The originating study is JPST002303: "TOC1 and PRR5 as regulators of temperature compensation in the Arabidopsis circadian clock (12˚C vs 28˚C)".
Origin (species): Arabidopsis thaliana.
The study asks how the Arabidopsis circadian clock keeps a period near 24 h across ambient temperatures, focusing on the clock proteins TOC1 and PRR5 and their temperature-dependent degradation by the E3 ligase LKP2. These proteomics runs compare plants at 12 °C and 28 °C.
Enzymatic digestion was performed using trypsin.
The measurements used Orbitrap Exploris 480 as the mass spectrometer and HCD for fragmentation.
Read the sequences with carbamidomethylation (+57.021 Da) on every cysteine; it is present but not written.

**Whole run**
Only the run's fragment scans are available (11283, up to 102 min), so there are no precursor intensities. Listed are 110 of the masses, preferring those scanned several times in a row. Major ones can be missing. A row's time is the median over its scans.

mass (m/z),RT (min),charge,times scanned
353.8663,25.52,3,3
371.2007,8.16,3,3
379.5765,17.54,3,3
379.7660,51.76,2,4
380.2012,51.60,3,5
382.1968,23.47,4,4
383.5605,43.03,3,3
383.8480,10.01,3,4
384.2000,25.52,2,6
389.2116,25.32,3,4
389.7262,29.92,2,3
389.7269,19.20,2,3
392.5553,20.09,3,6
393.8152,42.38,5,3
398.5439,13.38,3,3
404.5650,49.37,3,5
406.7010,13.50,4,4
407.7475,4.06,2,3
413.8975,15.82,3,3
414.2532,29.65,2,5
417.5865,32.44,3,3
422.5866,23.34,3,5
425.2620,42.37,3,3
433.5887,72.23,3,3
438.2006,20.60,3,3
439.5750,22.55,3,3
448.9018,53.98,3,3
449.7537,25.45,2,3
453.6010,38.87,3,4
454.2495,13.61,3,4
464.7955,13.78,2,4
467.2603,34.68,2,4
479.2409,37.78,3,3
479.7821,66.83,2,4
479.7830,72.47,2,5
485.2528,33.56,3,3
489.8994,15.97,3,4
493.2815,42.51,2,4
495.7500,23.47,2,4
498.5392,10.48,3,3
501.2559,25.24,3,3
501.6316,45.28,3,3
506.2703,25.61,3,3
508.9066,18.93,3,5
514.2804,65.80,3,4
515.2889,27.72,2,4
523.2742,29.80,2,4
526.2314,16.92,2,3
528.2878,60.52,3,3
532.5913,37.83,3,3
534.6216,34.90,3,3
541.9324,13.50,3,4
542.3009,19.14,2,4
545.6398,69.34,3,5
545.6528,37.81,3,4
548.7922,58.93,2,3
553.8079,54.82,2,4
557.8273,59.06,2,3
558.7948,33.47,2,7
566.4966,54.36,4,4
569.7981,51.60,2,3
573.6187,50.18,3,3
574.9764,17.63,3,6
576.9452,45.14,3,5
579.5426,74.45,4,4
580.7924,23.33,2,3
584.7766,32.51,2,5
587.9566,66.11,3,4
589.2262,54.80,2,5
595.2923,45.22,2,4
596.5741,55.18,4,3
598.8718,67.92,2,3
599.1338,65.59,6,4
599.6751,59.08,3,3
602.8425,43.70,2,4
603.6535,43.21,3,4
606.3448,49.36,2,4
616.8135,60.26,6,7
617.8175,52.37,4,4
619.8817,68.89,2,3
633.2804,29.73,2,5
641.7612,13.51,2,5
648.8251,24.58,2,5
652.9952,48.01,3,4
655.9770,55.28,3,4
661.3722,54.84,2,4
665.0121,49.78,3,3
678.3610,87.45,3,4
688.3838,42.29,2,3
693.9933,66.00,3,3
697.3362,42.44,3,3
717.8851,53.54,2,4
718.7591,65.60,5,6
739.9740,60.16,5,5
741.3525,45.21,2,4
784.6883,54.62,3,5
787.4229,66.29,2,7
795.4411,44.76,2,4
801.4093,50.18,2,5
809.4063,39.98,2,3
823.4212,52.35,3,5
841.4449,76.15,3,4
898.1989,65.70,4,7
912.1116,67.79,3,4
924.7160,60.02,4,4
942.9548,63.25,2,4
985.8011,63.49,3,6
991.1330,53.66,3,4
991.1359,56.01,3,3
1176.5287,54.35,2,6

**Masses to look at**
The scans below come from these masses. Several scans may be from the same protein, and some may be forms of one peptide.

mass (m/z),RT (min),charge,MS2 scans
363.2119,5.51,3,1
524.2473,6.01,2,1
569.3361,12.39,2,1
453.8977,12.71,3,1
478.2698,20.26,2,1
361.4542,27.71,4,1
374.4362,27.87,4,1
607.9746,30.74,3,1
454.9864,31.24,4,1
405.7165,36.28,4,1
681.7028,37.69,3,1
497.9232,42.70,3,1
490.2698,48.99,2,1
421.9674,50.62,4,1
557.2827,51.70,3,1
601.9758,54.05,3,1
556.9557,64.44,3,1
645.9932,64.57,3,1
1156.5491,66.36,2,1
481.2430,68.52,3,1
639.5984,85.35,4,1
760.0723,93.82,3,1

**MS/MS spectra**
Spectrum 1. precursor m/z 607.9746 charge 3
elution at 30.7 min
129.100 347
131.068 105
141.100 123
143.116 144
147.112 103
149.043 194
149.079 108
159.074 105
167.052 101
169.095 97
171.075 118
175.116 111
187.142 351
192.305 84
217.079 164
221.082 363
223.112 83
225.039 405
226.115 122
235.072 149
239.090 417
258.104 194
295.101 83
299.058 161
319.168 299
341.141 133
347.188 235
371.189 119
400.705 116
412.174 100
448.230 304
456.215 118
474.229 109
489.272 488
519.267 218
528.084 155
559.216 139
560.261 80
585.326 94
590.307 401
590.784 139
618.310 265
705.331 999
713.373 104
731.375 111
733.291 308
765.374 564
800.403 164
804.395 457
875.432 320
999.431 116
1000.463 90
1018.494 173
Candidate peptides: no peptide assigned

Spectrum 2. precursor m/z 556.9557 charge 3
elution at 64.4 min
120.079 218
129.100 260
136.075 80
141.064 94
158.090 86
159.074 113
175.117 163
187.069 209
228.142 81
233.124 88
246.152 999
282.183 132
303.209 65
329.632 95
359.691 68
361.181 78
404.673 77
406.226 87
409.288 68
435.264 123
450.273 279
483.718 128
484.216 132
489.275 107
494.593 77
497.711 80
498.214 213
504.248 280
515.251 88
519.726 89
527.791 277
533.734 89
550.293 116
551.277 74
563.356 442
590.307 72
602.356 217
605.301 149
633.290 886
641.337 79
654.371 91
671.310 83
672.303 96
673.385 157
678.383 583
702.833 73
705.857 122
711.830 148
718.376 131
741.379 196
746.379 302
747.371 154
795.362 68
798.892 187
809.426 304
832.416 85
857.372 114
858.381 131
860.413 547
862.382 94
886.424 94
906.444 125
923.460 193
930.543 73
Candidate peptides: {"ARFEELNMDLFRK": "99%"}
Protein: Heat shock 70 kDa protein 1 (HSP70-1, P22953) (or a close relative)
Fragment ions: 303.209 = y2, 450.273 = y3, 563.356 = y4, 282.183 = y4++, 678.383 = y5, 809.426 = y6, 923.460 = y7, 228.142 = b2, 504.248 = b4, 633.290 = b5, 746.379 = b6, 860.413 = b7, 129.100 = y1-H2O, 906.444 = y7-NH3, 718.376 = a6, 832.416 = a7, 551.277 = p-NH3+++, 120.079 = immonium F

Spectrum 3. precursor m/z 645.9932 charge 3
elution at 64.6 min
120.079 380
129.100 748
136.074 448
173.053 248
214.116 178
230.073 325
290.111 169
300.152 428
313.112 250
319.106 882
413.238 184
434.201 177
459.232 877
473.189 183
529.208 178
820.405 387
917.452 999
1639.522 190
Candidate peptides: {"DGGTYIDAILPGGSADKTGK": "60%", "other": "40%"}
Protein: Protein MET1, chloroplastic (MET1, Q94BS2), if the peptide is right
Fragment ions: 820.405 = y9, 917.452 = y10, 459.232 = y10++, 173.053 = b2, 230.073 = b3, 129.100 = y1-H2O, 313.112 = b4-H2O, 300.152 = int. IDA, 136.074 = immonium Y

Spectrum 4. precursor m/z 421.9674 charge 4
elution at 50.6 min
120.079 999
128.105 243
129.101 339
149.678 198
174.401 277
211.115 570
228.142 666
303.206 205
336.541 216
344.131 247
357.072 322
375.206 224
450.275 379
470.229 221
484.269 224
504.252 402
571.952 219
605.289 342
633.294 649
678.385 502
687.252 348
Against scan 2, the neutral mass is about 16.00 Da heavier. Recurring here: that scan's b2, b4, b5, y2, y3 and y5.
Candidate peptides: {"ARFEELNM(ox)DLFRK": "90%"}
Protein: Heat shock 70 kDa protein 1 (HSP70-1, P22953) (or a close relative)
Fragment ions: 303.206 = y2, 450.275 = y3, 678.385 = y5, 470.229 = y7++, 228.142 = b2, 375.206 = b3, 504.252 = b4, 633.294 = b5, 129.101 = y1-H2O, 211.115 = b2-NH3, 120.079 = immonium F

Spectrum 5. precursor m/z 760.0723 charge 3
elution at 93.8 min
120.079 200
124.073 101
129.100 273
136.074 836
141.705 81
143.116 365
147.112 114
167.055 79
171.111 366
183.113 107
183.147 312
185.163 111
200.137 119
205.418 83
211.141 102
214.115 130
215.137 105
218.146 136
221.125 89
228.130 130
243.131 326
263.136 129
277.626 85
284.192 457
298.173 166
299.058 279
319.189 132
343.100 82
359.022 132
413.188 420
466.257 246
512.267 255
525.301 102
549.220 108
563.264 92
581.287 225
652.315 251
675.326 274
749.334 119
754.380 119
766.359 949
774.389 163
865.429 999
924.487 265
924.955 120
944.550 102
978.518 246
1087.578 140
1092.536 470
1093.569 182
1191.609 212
Candidate peptides: {"GIIEPISDVYVNLVNADFTAK": "99%"}
Protein: D-3-phosphoglycerate dehydrogenase 1, chloroplastic (PGDH1, O49485)
Fragment ions: 147.112 = y1, 218.146 = y2, 319.189 = y3, 466.257 = y4, 581.287 = y5, 652.315 = y6, 766.359 = y7, 865.429 = y8, 978.518 = y9, 1092.536 = y10, 1191.609 = y11, 171.111 = b2, 284.192 = b3, 924.487 = b9, 129.100 = y1-H2O, 200.137 = y2-H2O, 563.264 = y5-H2O, 749.334 = y7-NH3, 924.955 = y17-NH3++, 143.116 = a2, 754.380 = p-NH3+++, 183.147 = int. PI-CO, 211.141 = int. PI, 214.115 = int. VN, 215.137 = int. IE-CO, 228.130 = int. NL, 243.131 = int. IE, 263.136 = int. VY, 298.173 = int. PIS, 512.267 = int. PISDV, 675.326 = int. PISDVY, 120.079 = immonium F, 136.074 = immonium Y

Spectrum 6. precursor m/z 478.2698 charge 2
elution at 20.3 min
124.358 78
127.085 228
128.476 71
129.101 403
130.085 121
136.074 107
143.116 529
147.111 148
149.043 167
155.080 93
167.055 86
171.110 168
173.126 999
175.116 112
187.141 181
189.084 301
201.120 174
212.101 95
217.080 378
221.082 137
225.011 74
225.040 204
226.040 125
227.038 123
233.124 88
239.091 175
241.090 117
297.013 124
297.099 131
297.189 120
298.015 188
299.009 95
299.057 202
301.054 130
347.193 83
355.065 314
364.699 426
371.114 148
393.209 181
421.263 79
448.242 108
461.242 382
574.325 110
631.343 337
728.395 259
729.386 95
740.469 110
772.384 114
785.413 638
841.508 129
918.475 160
Candidate peptides: {"AVGPGLNTAR": "99%"}
Protein: Non-specific lipid-transfer protein 2 (LTP2, Q9S7I3)
Fragment ions: 175.116 = y1, 461.242 = y4, 574.325 = y5, 631.343 = y6, 728.395 = y7, 364.699 = y7++, 785.413 = y8, 393.209 = y8++, 171.110 = b2, 143.116 = a2, 212.101 = int. GPG

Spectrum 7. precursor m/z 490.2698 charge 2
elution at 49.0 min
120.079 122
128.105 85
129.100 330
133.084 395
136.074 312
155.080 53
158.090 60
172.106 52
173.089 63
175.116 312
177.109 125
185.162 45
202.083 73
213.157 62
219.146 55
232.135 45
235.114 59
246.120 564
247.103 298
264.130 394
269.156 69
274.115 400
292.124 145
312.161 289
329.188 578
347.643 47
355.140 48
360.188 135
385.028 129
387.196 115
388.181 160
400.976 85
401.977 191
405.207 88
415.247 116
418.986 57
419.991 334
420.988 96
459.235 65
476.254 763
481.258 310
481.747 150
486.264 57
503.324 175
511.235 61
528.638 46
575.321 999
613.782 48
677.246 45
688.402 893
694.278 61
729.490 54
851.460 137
Candidate peptides: {"QYIVFPGR": "99%"}
Protein: Large ribosomal subunit protein bL21c (RPL21, P51412)
Fragment ions: 175.116 = y1, 232.135 = y2, 329.188 = y3, 476.254 = y4, 575.321 = y5, 688.402 = y6, 851.460 = y7, 292.124 = b2, 405.207 = b3, 158.090 = y1-NH3, 312.161 = y3-NH3, 274.115 = b2-H2O, 387.196 = b3-H2O, 388.181 = b3-NH3, 486.264 = b4-H2O, 264.130 = a2, 481.258 = p-H2O++, 481.747 = p-NH3++, 155.080 = int. PG, 185.162 = int. IV-CO, 213.157 = int. IV, 120.079 = immonium F, 136.074 = immonium Y

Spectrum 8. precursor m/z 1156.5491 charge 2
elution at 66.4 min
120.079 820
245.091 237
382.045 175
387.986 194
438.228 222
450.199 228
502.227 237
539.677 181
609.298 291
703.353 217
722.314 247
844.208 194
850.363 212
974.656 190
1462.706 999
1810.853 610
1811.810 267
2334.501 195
Candidate peptides: {"M(ox)PSAVGYQPTLSTEMGTLQER": "60%", "other": "40%"}
Protein: ATP synthase subunit beta, chloroplastic (atpB, P19366), if the peptide is right
Fragment ions: 703.353 = y6, 1462.706 = y13, 1810.853 = y16, 245.091 = b2, 502.227 = b5, 722.314 = b7, 850.363 = b8, 438.228 = b5-CH4SO

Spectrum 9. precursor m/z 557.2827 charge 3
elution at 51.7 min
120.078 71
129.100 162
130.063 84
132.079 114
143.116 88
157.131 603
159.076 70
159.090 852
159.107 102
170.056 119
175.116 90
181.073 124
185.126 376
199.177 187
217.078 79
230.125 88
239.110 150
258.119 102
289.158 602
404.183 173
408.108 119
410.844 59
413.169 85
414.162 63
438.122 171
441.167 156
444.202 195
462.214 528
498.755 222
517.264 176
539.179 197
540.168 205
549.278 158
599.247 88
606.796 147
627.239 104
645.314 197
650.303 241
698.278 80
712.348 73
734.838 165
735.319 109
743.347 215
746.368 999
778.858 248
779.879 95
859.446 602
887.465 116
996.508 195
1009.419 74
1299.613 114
Candidate peptides: {"IAWSDTHITQIDGGR": "99%"}
Protein: Probable xyloglucan endotransglucosylase/hydrolase protein 7 (XTH7, Q8LER3)
Fragment ions: 175.116 = y1, 289.158 = y3, 404.183 = y4, 517.264 = y5, 645.314 = y6, 746.368 = y7, 859.446 = y8, 996.508 = y9, 498.755 = y9++, 549.278 = y10++, 606.796 = y11++, 1299.613 = y12, 650.303 = y12++, 743.347 = y13++, 778.858 = y14++, 185.126 = b2, 734.838 = y13-NH3++, 157.131 = a2, 217.078 = int. DT, 230.125 = int. AW-CO, 239.110 = int. TH, 258.119 = int. AW, 441.167 = int. SDTH, 159.090 = immonium W

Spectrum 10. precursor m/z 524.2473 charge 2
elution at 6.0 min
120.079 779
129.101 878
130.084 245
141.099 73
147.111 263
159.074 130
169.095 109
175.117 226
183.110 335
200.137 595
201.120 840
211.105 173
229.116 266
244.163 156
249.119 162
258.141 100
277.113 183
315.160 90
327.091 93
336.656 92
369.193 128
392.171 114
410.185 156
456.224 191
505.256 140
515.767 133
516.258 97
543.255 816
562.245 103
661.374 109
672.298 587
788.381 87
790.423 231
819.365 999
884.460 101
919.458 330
Candidate peptides: {"EVFESSHGR": "99%"}
Protein: D-3-phosphoglycerate dehydrogenase 1, chloroplastic (PGDH1, O49485)
Fragment ions: 175.117 = y1, 369.193 = y3, 456.224 = y4, 543.255 = y5, 672.298 = y6, 336.656 = y6++, 819.365 = y7, 410.185 = y7++, 229.116 = b2, 211.105 = b2-H2O, 201.120 = a2, 249.119 = int. FE-CO, 277.113 = int. FE, 120.079 = immonium F

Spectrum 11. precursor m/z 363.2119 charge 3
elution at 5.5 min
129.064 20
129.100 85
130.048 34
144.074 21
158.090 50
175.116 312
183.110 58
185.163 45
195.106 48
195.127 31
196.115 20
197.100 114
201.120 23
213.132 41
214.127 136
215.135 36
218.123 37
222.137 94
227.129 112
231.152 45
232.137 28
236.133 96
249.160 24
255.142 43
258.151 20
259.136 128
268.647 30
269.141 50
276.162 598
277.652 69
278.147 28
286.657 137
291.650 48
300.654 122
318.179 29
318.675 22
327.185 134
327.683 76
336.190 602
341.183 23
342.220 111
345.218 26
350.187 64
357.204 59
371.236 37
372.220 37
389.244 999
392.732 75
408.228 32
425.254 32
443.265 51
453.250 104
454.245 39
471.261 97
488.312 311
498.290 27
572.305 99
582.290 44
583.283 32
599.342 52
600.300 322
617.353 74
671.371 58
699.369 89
Candidate peptides: {"GRKEEVITR": "99%"}
Protein: Large ribosomal subunit protein eL31x (RPL31C, P51420)
Fragment ions: 175.116 = y1, 276.162 = y2, 389.244 = y3, 195.127 = y3++, 488.312 = y4, 617.353 = y5, 214.127 = b2, 342.220 = b3, 471.261 = b4, 236.133 = b4++, 600.300 = b5, 300.654 = b5++, 699.369 = b6, 350.187 = b6++, 158.090 = y1-NH3, 258.151 = y2-H2O, 259.136 = y2-NH3, 371.236 = y3-H2O, 372.220 = y3-NH3, 599.342 = y5-H2O, 196.115 = b2-H2O, 197.100 = b2-NH3, 453.250 = b4-H2O, 227.129 = b4-H2O++, 582.290 = b5-H2O, 291.650 = b5-H2O++, 341.183 = b6-H2O++, 443.265 = a4, 572.305 = a5, 671.371 = a6, 357.204 = p-H2O+++, 215.135 = int. IT

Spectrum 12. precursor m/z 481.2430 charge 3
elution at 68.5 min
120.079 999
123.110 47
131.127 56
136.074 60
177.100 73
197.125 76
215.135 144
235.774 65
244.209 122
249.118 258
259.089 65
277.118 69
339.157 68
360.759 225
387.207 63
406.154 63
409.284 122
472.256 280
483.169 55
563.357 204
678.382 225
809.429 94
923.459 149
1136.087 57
Relative to scan 2, the neutral mass is about 227.14 Da lighter. The peaks in common include scan 2's y4, y5 and y7. Shifted by that mass: scan 2's b5 to 406.154 (b3 here).
Candidate peptides: {"FEELNMDLFRK": "99%"}
Protein: Heat shock 70 kDa protein 1 (HSP70-1, P22953) (or a close relative)
Fragment ions: 563.357 = y4, 678.382 = y5, 923.459 = y7, 406.154 = b3, 249.118 = a2, 259.089 = int. EE, 120.079 = immonium F

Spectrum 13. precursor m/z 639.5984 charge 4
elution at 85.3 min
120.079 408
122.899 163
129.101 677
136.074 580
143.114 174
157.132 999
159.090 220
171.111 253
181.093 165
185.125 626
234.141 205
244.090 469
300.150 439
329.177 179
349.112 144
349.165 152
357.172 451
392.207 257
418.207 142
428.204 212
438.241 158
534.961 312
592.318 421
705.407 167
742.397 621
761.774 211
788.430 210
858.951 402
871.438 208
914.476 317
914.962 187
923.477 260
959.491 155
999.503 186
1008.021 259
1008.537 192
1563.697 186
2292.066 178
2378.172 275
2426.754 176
Candidate peptides: {"ALDAGIVAQAALDVFTKEPPAKDSK": "90%"}
Protein: D-3-phosphoglycerate dehydrogenase 1, chloroplastic (PGDH1, O49485)
Fragment ions: 234.141 = y2, 349.165 = y3, 742.397 = y7, 871.438 = y8, 858.951 = y16++, 1008.021 = y19++, 185.125 = b2, 300.150 = b3, 428.204 = b5, 129.101 = y1-H2O, 157.132 = a2, 244.090 = int. DAG, 357.172 = int. LDAG, 120.079 = immonium F

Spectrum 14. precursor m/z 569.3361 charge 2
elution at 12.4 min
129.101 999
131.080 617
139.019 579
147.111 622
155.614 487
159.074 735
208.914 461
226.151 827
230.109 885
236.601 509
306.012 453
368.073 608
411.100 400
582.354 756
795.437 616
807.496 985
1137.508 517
Candidate peptides: {"SAATPKPAAPVK": "99%"}
Protein: Histone H1.2 (At2g30620, P26569)
Fragment ions: 147.111 = y1, 582.354 = y6, 807.496 = y8, 159.074 = b2, 230.109 = b3, 129.101 = y1-H2O, 131.080 = a2, 226.151 = int. PK

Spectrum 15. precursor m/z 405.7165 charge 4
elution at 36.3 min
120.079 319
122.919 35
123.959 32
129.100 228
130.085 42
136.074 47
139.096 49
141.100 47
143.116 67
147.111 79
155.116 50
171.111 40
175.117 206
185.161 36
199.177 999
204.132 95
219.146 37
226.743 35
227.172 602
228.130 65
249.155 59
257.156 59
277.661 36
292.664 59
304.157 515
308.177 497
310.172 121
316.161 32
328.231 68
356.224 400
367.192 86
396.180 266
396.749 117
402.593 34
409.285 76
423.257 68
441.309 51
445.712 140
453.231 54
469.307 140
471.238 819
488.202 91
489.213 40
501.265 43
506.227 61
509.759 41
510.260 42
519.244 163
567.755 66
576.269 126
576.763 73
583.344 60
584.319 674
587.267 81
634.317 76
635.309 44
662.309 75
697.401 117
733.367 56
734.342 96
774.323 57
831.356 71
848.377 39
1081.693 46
Candidate peptides: {"KGVAINFVTRDDER": "99%"}
Protein: Eukaryotic initiation factor 4A-1 (EIF4A1, P41376)
Fragment ions: 175.117 = y1, 304.157 = y2, 396.180 = y6++, 445.712 = y7++, 519.244 = y8++, 576.269 = y9++, 356.224 = b4, 469.307 = b5, 583.344 = b6, 774.323 = y6-NH3, 567.755 = y9-NH3++, 328.231 = a4, 441.309 = a5, 228.130 = int. GVA, 488.202 = int. TRDD, 120.079 = immonium F

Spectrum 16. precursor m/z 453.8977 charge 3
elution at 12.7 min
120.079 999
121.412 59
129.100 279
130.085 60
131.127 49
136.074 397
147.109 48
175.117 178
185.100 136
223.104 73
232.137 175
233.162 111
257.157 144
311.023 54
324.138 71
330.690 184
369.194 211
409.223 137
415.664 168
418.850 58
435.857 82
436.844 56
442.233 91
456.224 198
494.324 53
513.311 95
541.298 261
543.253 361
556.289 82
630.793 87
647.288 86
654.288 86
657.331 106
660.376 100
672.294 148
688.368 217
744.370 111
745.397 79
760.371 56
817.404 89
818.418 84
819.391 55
Compared with scan 10, the neutral mass is about 312.19 Da heavier. The peaks in common include scan 10's y1, y3, y4, y5 and y6. Moved by the same mass: that scan's b2 to 541.298 (b5 here).
Candidate peptides: {"VGREVFESSHGR": "99%"}
Protein: D-3-phosphoglycerate dehydrogenase 1, chloroplastic (PGDH1, O49485)
Fragment ions: 175.117 = y1, 232.137 = y2, 369.194 = y3, 185.100 = y3++, 456.224 = y4, 543.253 = y5, 672.294 = y6, 630.793 = y11++, 442.233 = b4, 541.298 = b5, 688.368 = b6, 817.404 = b7, 654.288 = y6-H2O, 129.100 = a2, 660.376 = a6, 120.079 = immonium F

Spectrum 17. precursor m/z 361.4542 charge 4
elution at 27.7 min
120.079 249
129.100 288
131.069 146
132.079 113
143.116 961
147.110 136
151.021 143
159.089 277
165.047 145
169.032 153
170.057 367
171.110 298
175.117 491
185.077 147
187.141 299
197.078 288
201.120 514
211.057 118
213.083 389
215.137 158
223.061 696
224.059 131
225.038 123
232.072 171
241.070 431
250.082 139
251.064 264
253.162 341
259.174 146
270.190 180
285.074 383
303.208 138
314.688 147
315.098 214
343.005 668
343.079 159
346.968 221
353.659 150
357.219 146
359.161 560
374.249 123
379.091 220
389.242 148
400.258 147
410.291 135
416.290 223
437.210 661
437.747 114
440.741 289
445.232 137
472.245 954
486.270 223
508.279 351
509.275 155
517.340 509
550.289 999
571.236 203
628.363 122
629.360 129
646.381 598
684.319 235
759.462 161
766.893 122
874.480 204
Candidate peptides: {"IRSDPDLETLRK": "99%"}
Protein: Protein MET1, chloroplastic (MET1, Q94BS2)
Fragment ions: 147.110 = y1, 303.208 = y2, 416.290 = y3, 517.340 = y4, 259.174 = y4++, 646.381 = y5, 759.462 = y6, 874.480 = y7, 437.747 = y7++, 486.270 = y8++, 270.190 = b2, 357.219 = b3, 472.245 = b4, 684.319 = b6, 129.100 = y1-H2O, 628.363 = y5-H2O, 629.360 = y5-NH3, 314.688 = y5-H2O++, 253.162 = b2-NH3, 359.161 = int. RSD

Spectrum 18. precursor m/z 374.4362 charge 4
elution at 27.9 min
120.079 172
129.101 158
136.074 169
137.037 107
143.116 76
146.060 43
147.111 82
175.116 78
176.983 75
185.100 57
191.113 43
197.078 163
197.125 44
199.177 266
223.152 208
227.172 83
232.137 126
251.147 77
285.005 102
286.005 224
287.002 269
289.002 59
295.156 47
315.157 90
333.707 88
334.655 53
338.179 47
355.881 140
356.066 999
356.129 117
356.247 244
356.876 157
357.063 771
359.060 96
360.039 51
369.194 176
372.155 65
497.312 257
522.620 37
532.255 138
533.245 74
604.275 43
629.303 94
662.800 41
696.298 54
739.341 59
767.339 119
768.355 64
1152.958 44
Candidate peptides: {"VAFDRGGYPYHGR": "99%"}
Protein: Large ribosomal subunit protein uL18c (RPL18, Q9SX68)
Fragment ions: 175.116 = y1, 232.137 = y2, 369.194 = y3, 185.100 = y3++, 532.255 = y4, 629.303 = y5, 315.157 = y5++, 662.800 = y11++, 295.156 = b5++, 143.116 = a2, 120.079 = immonium F, 136.074 = immonium Y

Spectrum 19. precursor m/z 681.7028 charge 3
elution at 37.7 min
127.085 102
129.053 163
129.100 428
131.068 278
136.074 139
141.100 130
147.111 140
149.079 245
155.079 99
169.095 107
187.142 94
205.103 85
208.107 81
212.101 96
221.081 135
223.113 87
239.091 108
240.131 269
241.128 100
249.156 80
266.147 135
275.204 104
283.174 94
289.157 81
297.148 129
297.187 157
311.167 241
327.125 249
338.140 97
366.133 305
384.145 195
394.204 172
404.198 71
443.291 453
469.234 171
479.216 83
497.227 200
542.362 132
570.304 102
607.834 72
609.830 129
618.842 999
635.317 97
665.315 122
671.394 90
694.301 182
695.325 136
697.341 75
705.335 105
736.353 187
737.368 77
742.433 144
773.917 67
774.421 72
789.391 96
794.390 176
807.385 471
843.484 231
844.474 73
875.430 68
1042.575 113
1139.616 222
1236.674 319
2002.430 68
Candidate peptides: {"GPGGDIPAAAPPAQTAEVPAKK": "98%"}
Protein: Large ribosomal subunit protein eL19y (RPL19C, P49693)
Fragment ions: 147.111 = y1, 275.204 = y2, 443.291 = y4, 542.362 = y5, 671.394 = y6, 742.433 = y7, 843.484 = y8, 1042.575 = y10, 1139.616 = y11, 1236.674 = y12, 618.842 = y12++, 773.917 = y16++, 155.079 = b2, 212.101 = b3, 384.145 = b5, 497.227 = b6, 665.315 = b8, 736.353 = b9, 807.385 = b10, 129.100 = y1-H2O, 609.830 = y12-H2O++, 366.133 = b5-H2O, 479.216 = b6-H2O, 127.085 = a2, 469.234 = a6, 141.100 = int. PA-CO, 169.095 = int. PA, 240.131 = int. PAA, 266.147 = int. APP, 297.187 = int. PAK, 311.167 = int. PAAA, 327.125 = int. PGGD, 394.204 = int. PPAQ, 774.421 = y16++ 13C

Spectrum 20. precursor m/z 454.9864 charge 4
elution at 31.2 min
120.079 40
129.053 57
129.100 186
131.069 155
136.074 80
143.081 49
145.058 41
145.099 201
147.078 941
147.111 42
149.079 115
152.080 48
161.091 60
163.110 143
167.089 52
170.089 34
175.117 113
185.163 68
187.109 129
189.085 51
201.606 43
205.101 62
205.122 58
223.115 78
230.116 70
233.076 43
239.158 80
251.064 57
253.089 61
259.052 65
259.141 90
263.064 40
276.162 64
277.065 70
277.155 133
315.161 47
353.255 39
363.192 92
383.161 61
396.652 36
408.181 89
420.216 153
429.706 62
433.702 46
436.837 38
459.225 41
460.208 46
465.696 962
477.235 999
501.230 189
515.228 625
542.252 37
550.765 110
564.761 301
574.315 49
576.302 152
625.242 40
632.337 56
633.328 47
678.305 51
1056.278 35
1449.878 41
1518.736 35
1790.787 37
Candidate peptides: {"M(ox)DKSTVHDVVLVGGSTR": "99%"}
Protein: Heat shock 70 kDa protein 1 (HSP70-1, P22953)
Fragment ions: 175.117 = y1, 276.162 = y2, 363.192 = y3, 420.216 = y4, 477.235 = y5, 576.302 = y6, 263.064 = b2, 678.305 = b6, 408.181 = b7++, 465.696 = b8++, 515.228 = b9++, 564.761 = b10++, 201.606 = y4-H2O++, 459.225 = y5-H2O, 460.208 = y5-NH3, 230.116 = y5-H2O++, 145.058 = int. GS, 161.091 = int. ST-CO, 189.085 = int. ST, 253.089 = int. HD

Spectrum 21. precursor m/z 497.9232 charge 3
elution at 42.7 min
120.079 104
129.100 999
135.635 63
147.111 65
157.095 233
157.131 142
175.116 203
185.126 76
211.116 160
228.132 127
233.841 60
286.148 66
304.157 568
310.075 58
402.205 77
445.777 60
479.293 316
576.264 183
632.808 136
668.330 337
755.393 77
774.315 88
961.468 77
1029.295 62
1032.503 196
Against scan 15, the neutral mass is about 128.09 Da lighter. The peaks in common include scan 15's y1, y2 and y9++. Moved by the same mass: scan 15's b4 to 228.132 (b3 here).
Candidate peptides: {"GVAINFVTRDDER": "90%"}
Protein: Eukaryotic initiation factor 4A-1 (EIF4A1, P41376)
Fragment ions: 175.116 = y1, 304.157 = y2, 576.264 = y9++, 632.808 = y10++, 668.330 = y11++, 157.095 = b2, 228.132 = b3, 286.148 = y2-H2O, 774.315 = y6-NH3, 129.100 = a2, 157.131 = int. AI-CO, 185.126 = int. AI, 120.079 = immonium F

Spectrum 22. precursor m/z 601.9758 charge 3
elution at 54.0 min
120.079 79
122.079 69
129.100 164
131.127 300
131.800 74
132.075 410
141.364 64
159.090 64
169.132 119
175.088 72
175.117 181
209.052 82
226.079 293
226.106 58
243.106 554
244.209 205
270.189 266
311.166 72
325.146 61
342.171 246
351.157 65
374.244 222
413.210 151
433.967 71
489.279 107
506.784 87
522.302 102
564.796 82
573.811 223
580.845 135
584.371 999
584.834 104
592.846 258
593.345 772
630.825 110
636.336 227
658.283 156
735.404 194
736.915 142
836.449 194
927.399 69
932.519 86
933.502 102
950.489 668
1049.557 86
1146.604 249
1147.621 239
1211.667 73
Candidate peptides: {"NQVAMNPVNTVFDAKR": "99%"}
Protein: Heat shock 70 kDa protein 1 (HSP70-1, P22953) (or a close relative)
Fragment ions: 175.117 = y1, 374.244 = y3, 636.336 = y5, 735.404 = y6, 836.449 = y7, 950.489 = y8, 1049.557 = y9, 1146.604 = y10, 573.811 = y10++, 630.825 = y11++, 243.106 = b2, 342.171 = b3, 413.210 = b4, 658.283 = b6, 564.796 = y10-H2O++, 226.079 = b2-NH3, 325.146 = b3-NH3, 311.166 = int. NPV, 120.079 = immonium F

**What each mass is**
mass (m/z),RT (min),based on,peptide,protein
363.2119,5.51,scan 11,GRKEEVITR,RPL31C
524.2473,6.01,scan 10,EVFESSHGR,PGDH1
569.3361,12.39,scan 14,SAATPKPAAPVK,At2g30620
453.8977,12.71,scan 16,VGREVFESSHGR,PGDH1
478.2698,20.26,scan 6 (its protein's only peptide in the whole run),AVGPGLNTAR,LTP2 (rests on one peptide)
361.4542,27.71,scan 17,IRSDPDLETLRK,MET1
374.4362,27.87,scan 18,VAFDRGGYPYHGR,RPL18
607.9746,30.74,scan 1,unassigned,-
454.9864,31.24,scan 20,M(ox)DKSTVHDVVLVGGSTR,HSP70-1
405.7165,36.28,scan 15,KGVAINFVTRDDER,EIF4A1
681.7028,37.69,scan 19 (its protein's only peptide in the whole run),GPGGDIPAAAPPAQTAEVPAKK,RPL19C (rests on one peptide)
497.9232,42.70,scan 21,GVAINFVTRDDER,EIF4A1
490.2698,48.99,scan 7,QYIVFPGR,RPL21
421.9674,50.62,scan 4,ARFEELNM(ox)DLFRK,HSP70-1 (or a close relative)
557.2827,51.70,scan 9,IAWSDTHITQIDGGR,XTH7
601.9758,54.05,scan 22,NQVAMNPVNTVFDAKR,HSP70-1 (or a close relative)
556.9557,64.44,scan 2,ARFEELNMDLFRK,HSP70-1 (or a close relative)
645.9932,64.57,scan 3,DGGTYIDAILPGGSADKTGK (uncertain),"MET1, if the peptide is right"
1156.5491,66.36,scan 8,M(ox)PSAVGYQPTLSTEMGTLQER (uncertain),"atpB, if the peptide is right"
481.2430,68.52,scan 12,FEELNMDLFRK,HSP70-1 (or a close relative)
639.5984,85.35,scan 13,ALDAGIVAQAALDVFTKEPPAKDSK,PGDH1
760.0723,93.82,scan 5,GIIEPISDVYVNLVNADFTAK,PGDH1

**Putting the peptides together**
- Scans 2, 4, 12, 20 and 22: 4 peptides of Heat shock 70 kDa protein 1 (HSP70-1, P22953). These scans cover residues 60-75, 306-318 and 332-348 of its 651 residues. 3 of the peptides could also come from a close relative.
- Scans 5, 10, 13 and 16: 4 peptides of D-3-phosphoglycerate dehydrogenase 1, chloroplastic (PGDH1, O49485). These scans cover residues 113-124, 303-327 and 437-457 of its 603 residues.
- Scans 15 and 21: 2 peptides of Eukaryotic initiation factor 4A-1 (EIF4A1, P41376). These scans cover residues 375-388 of its 412 residues.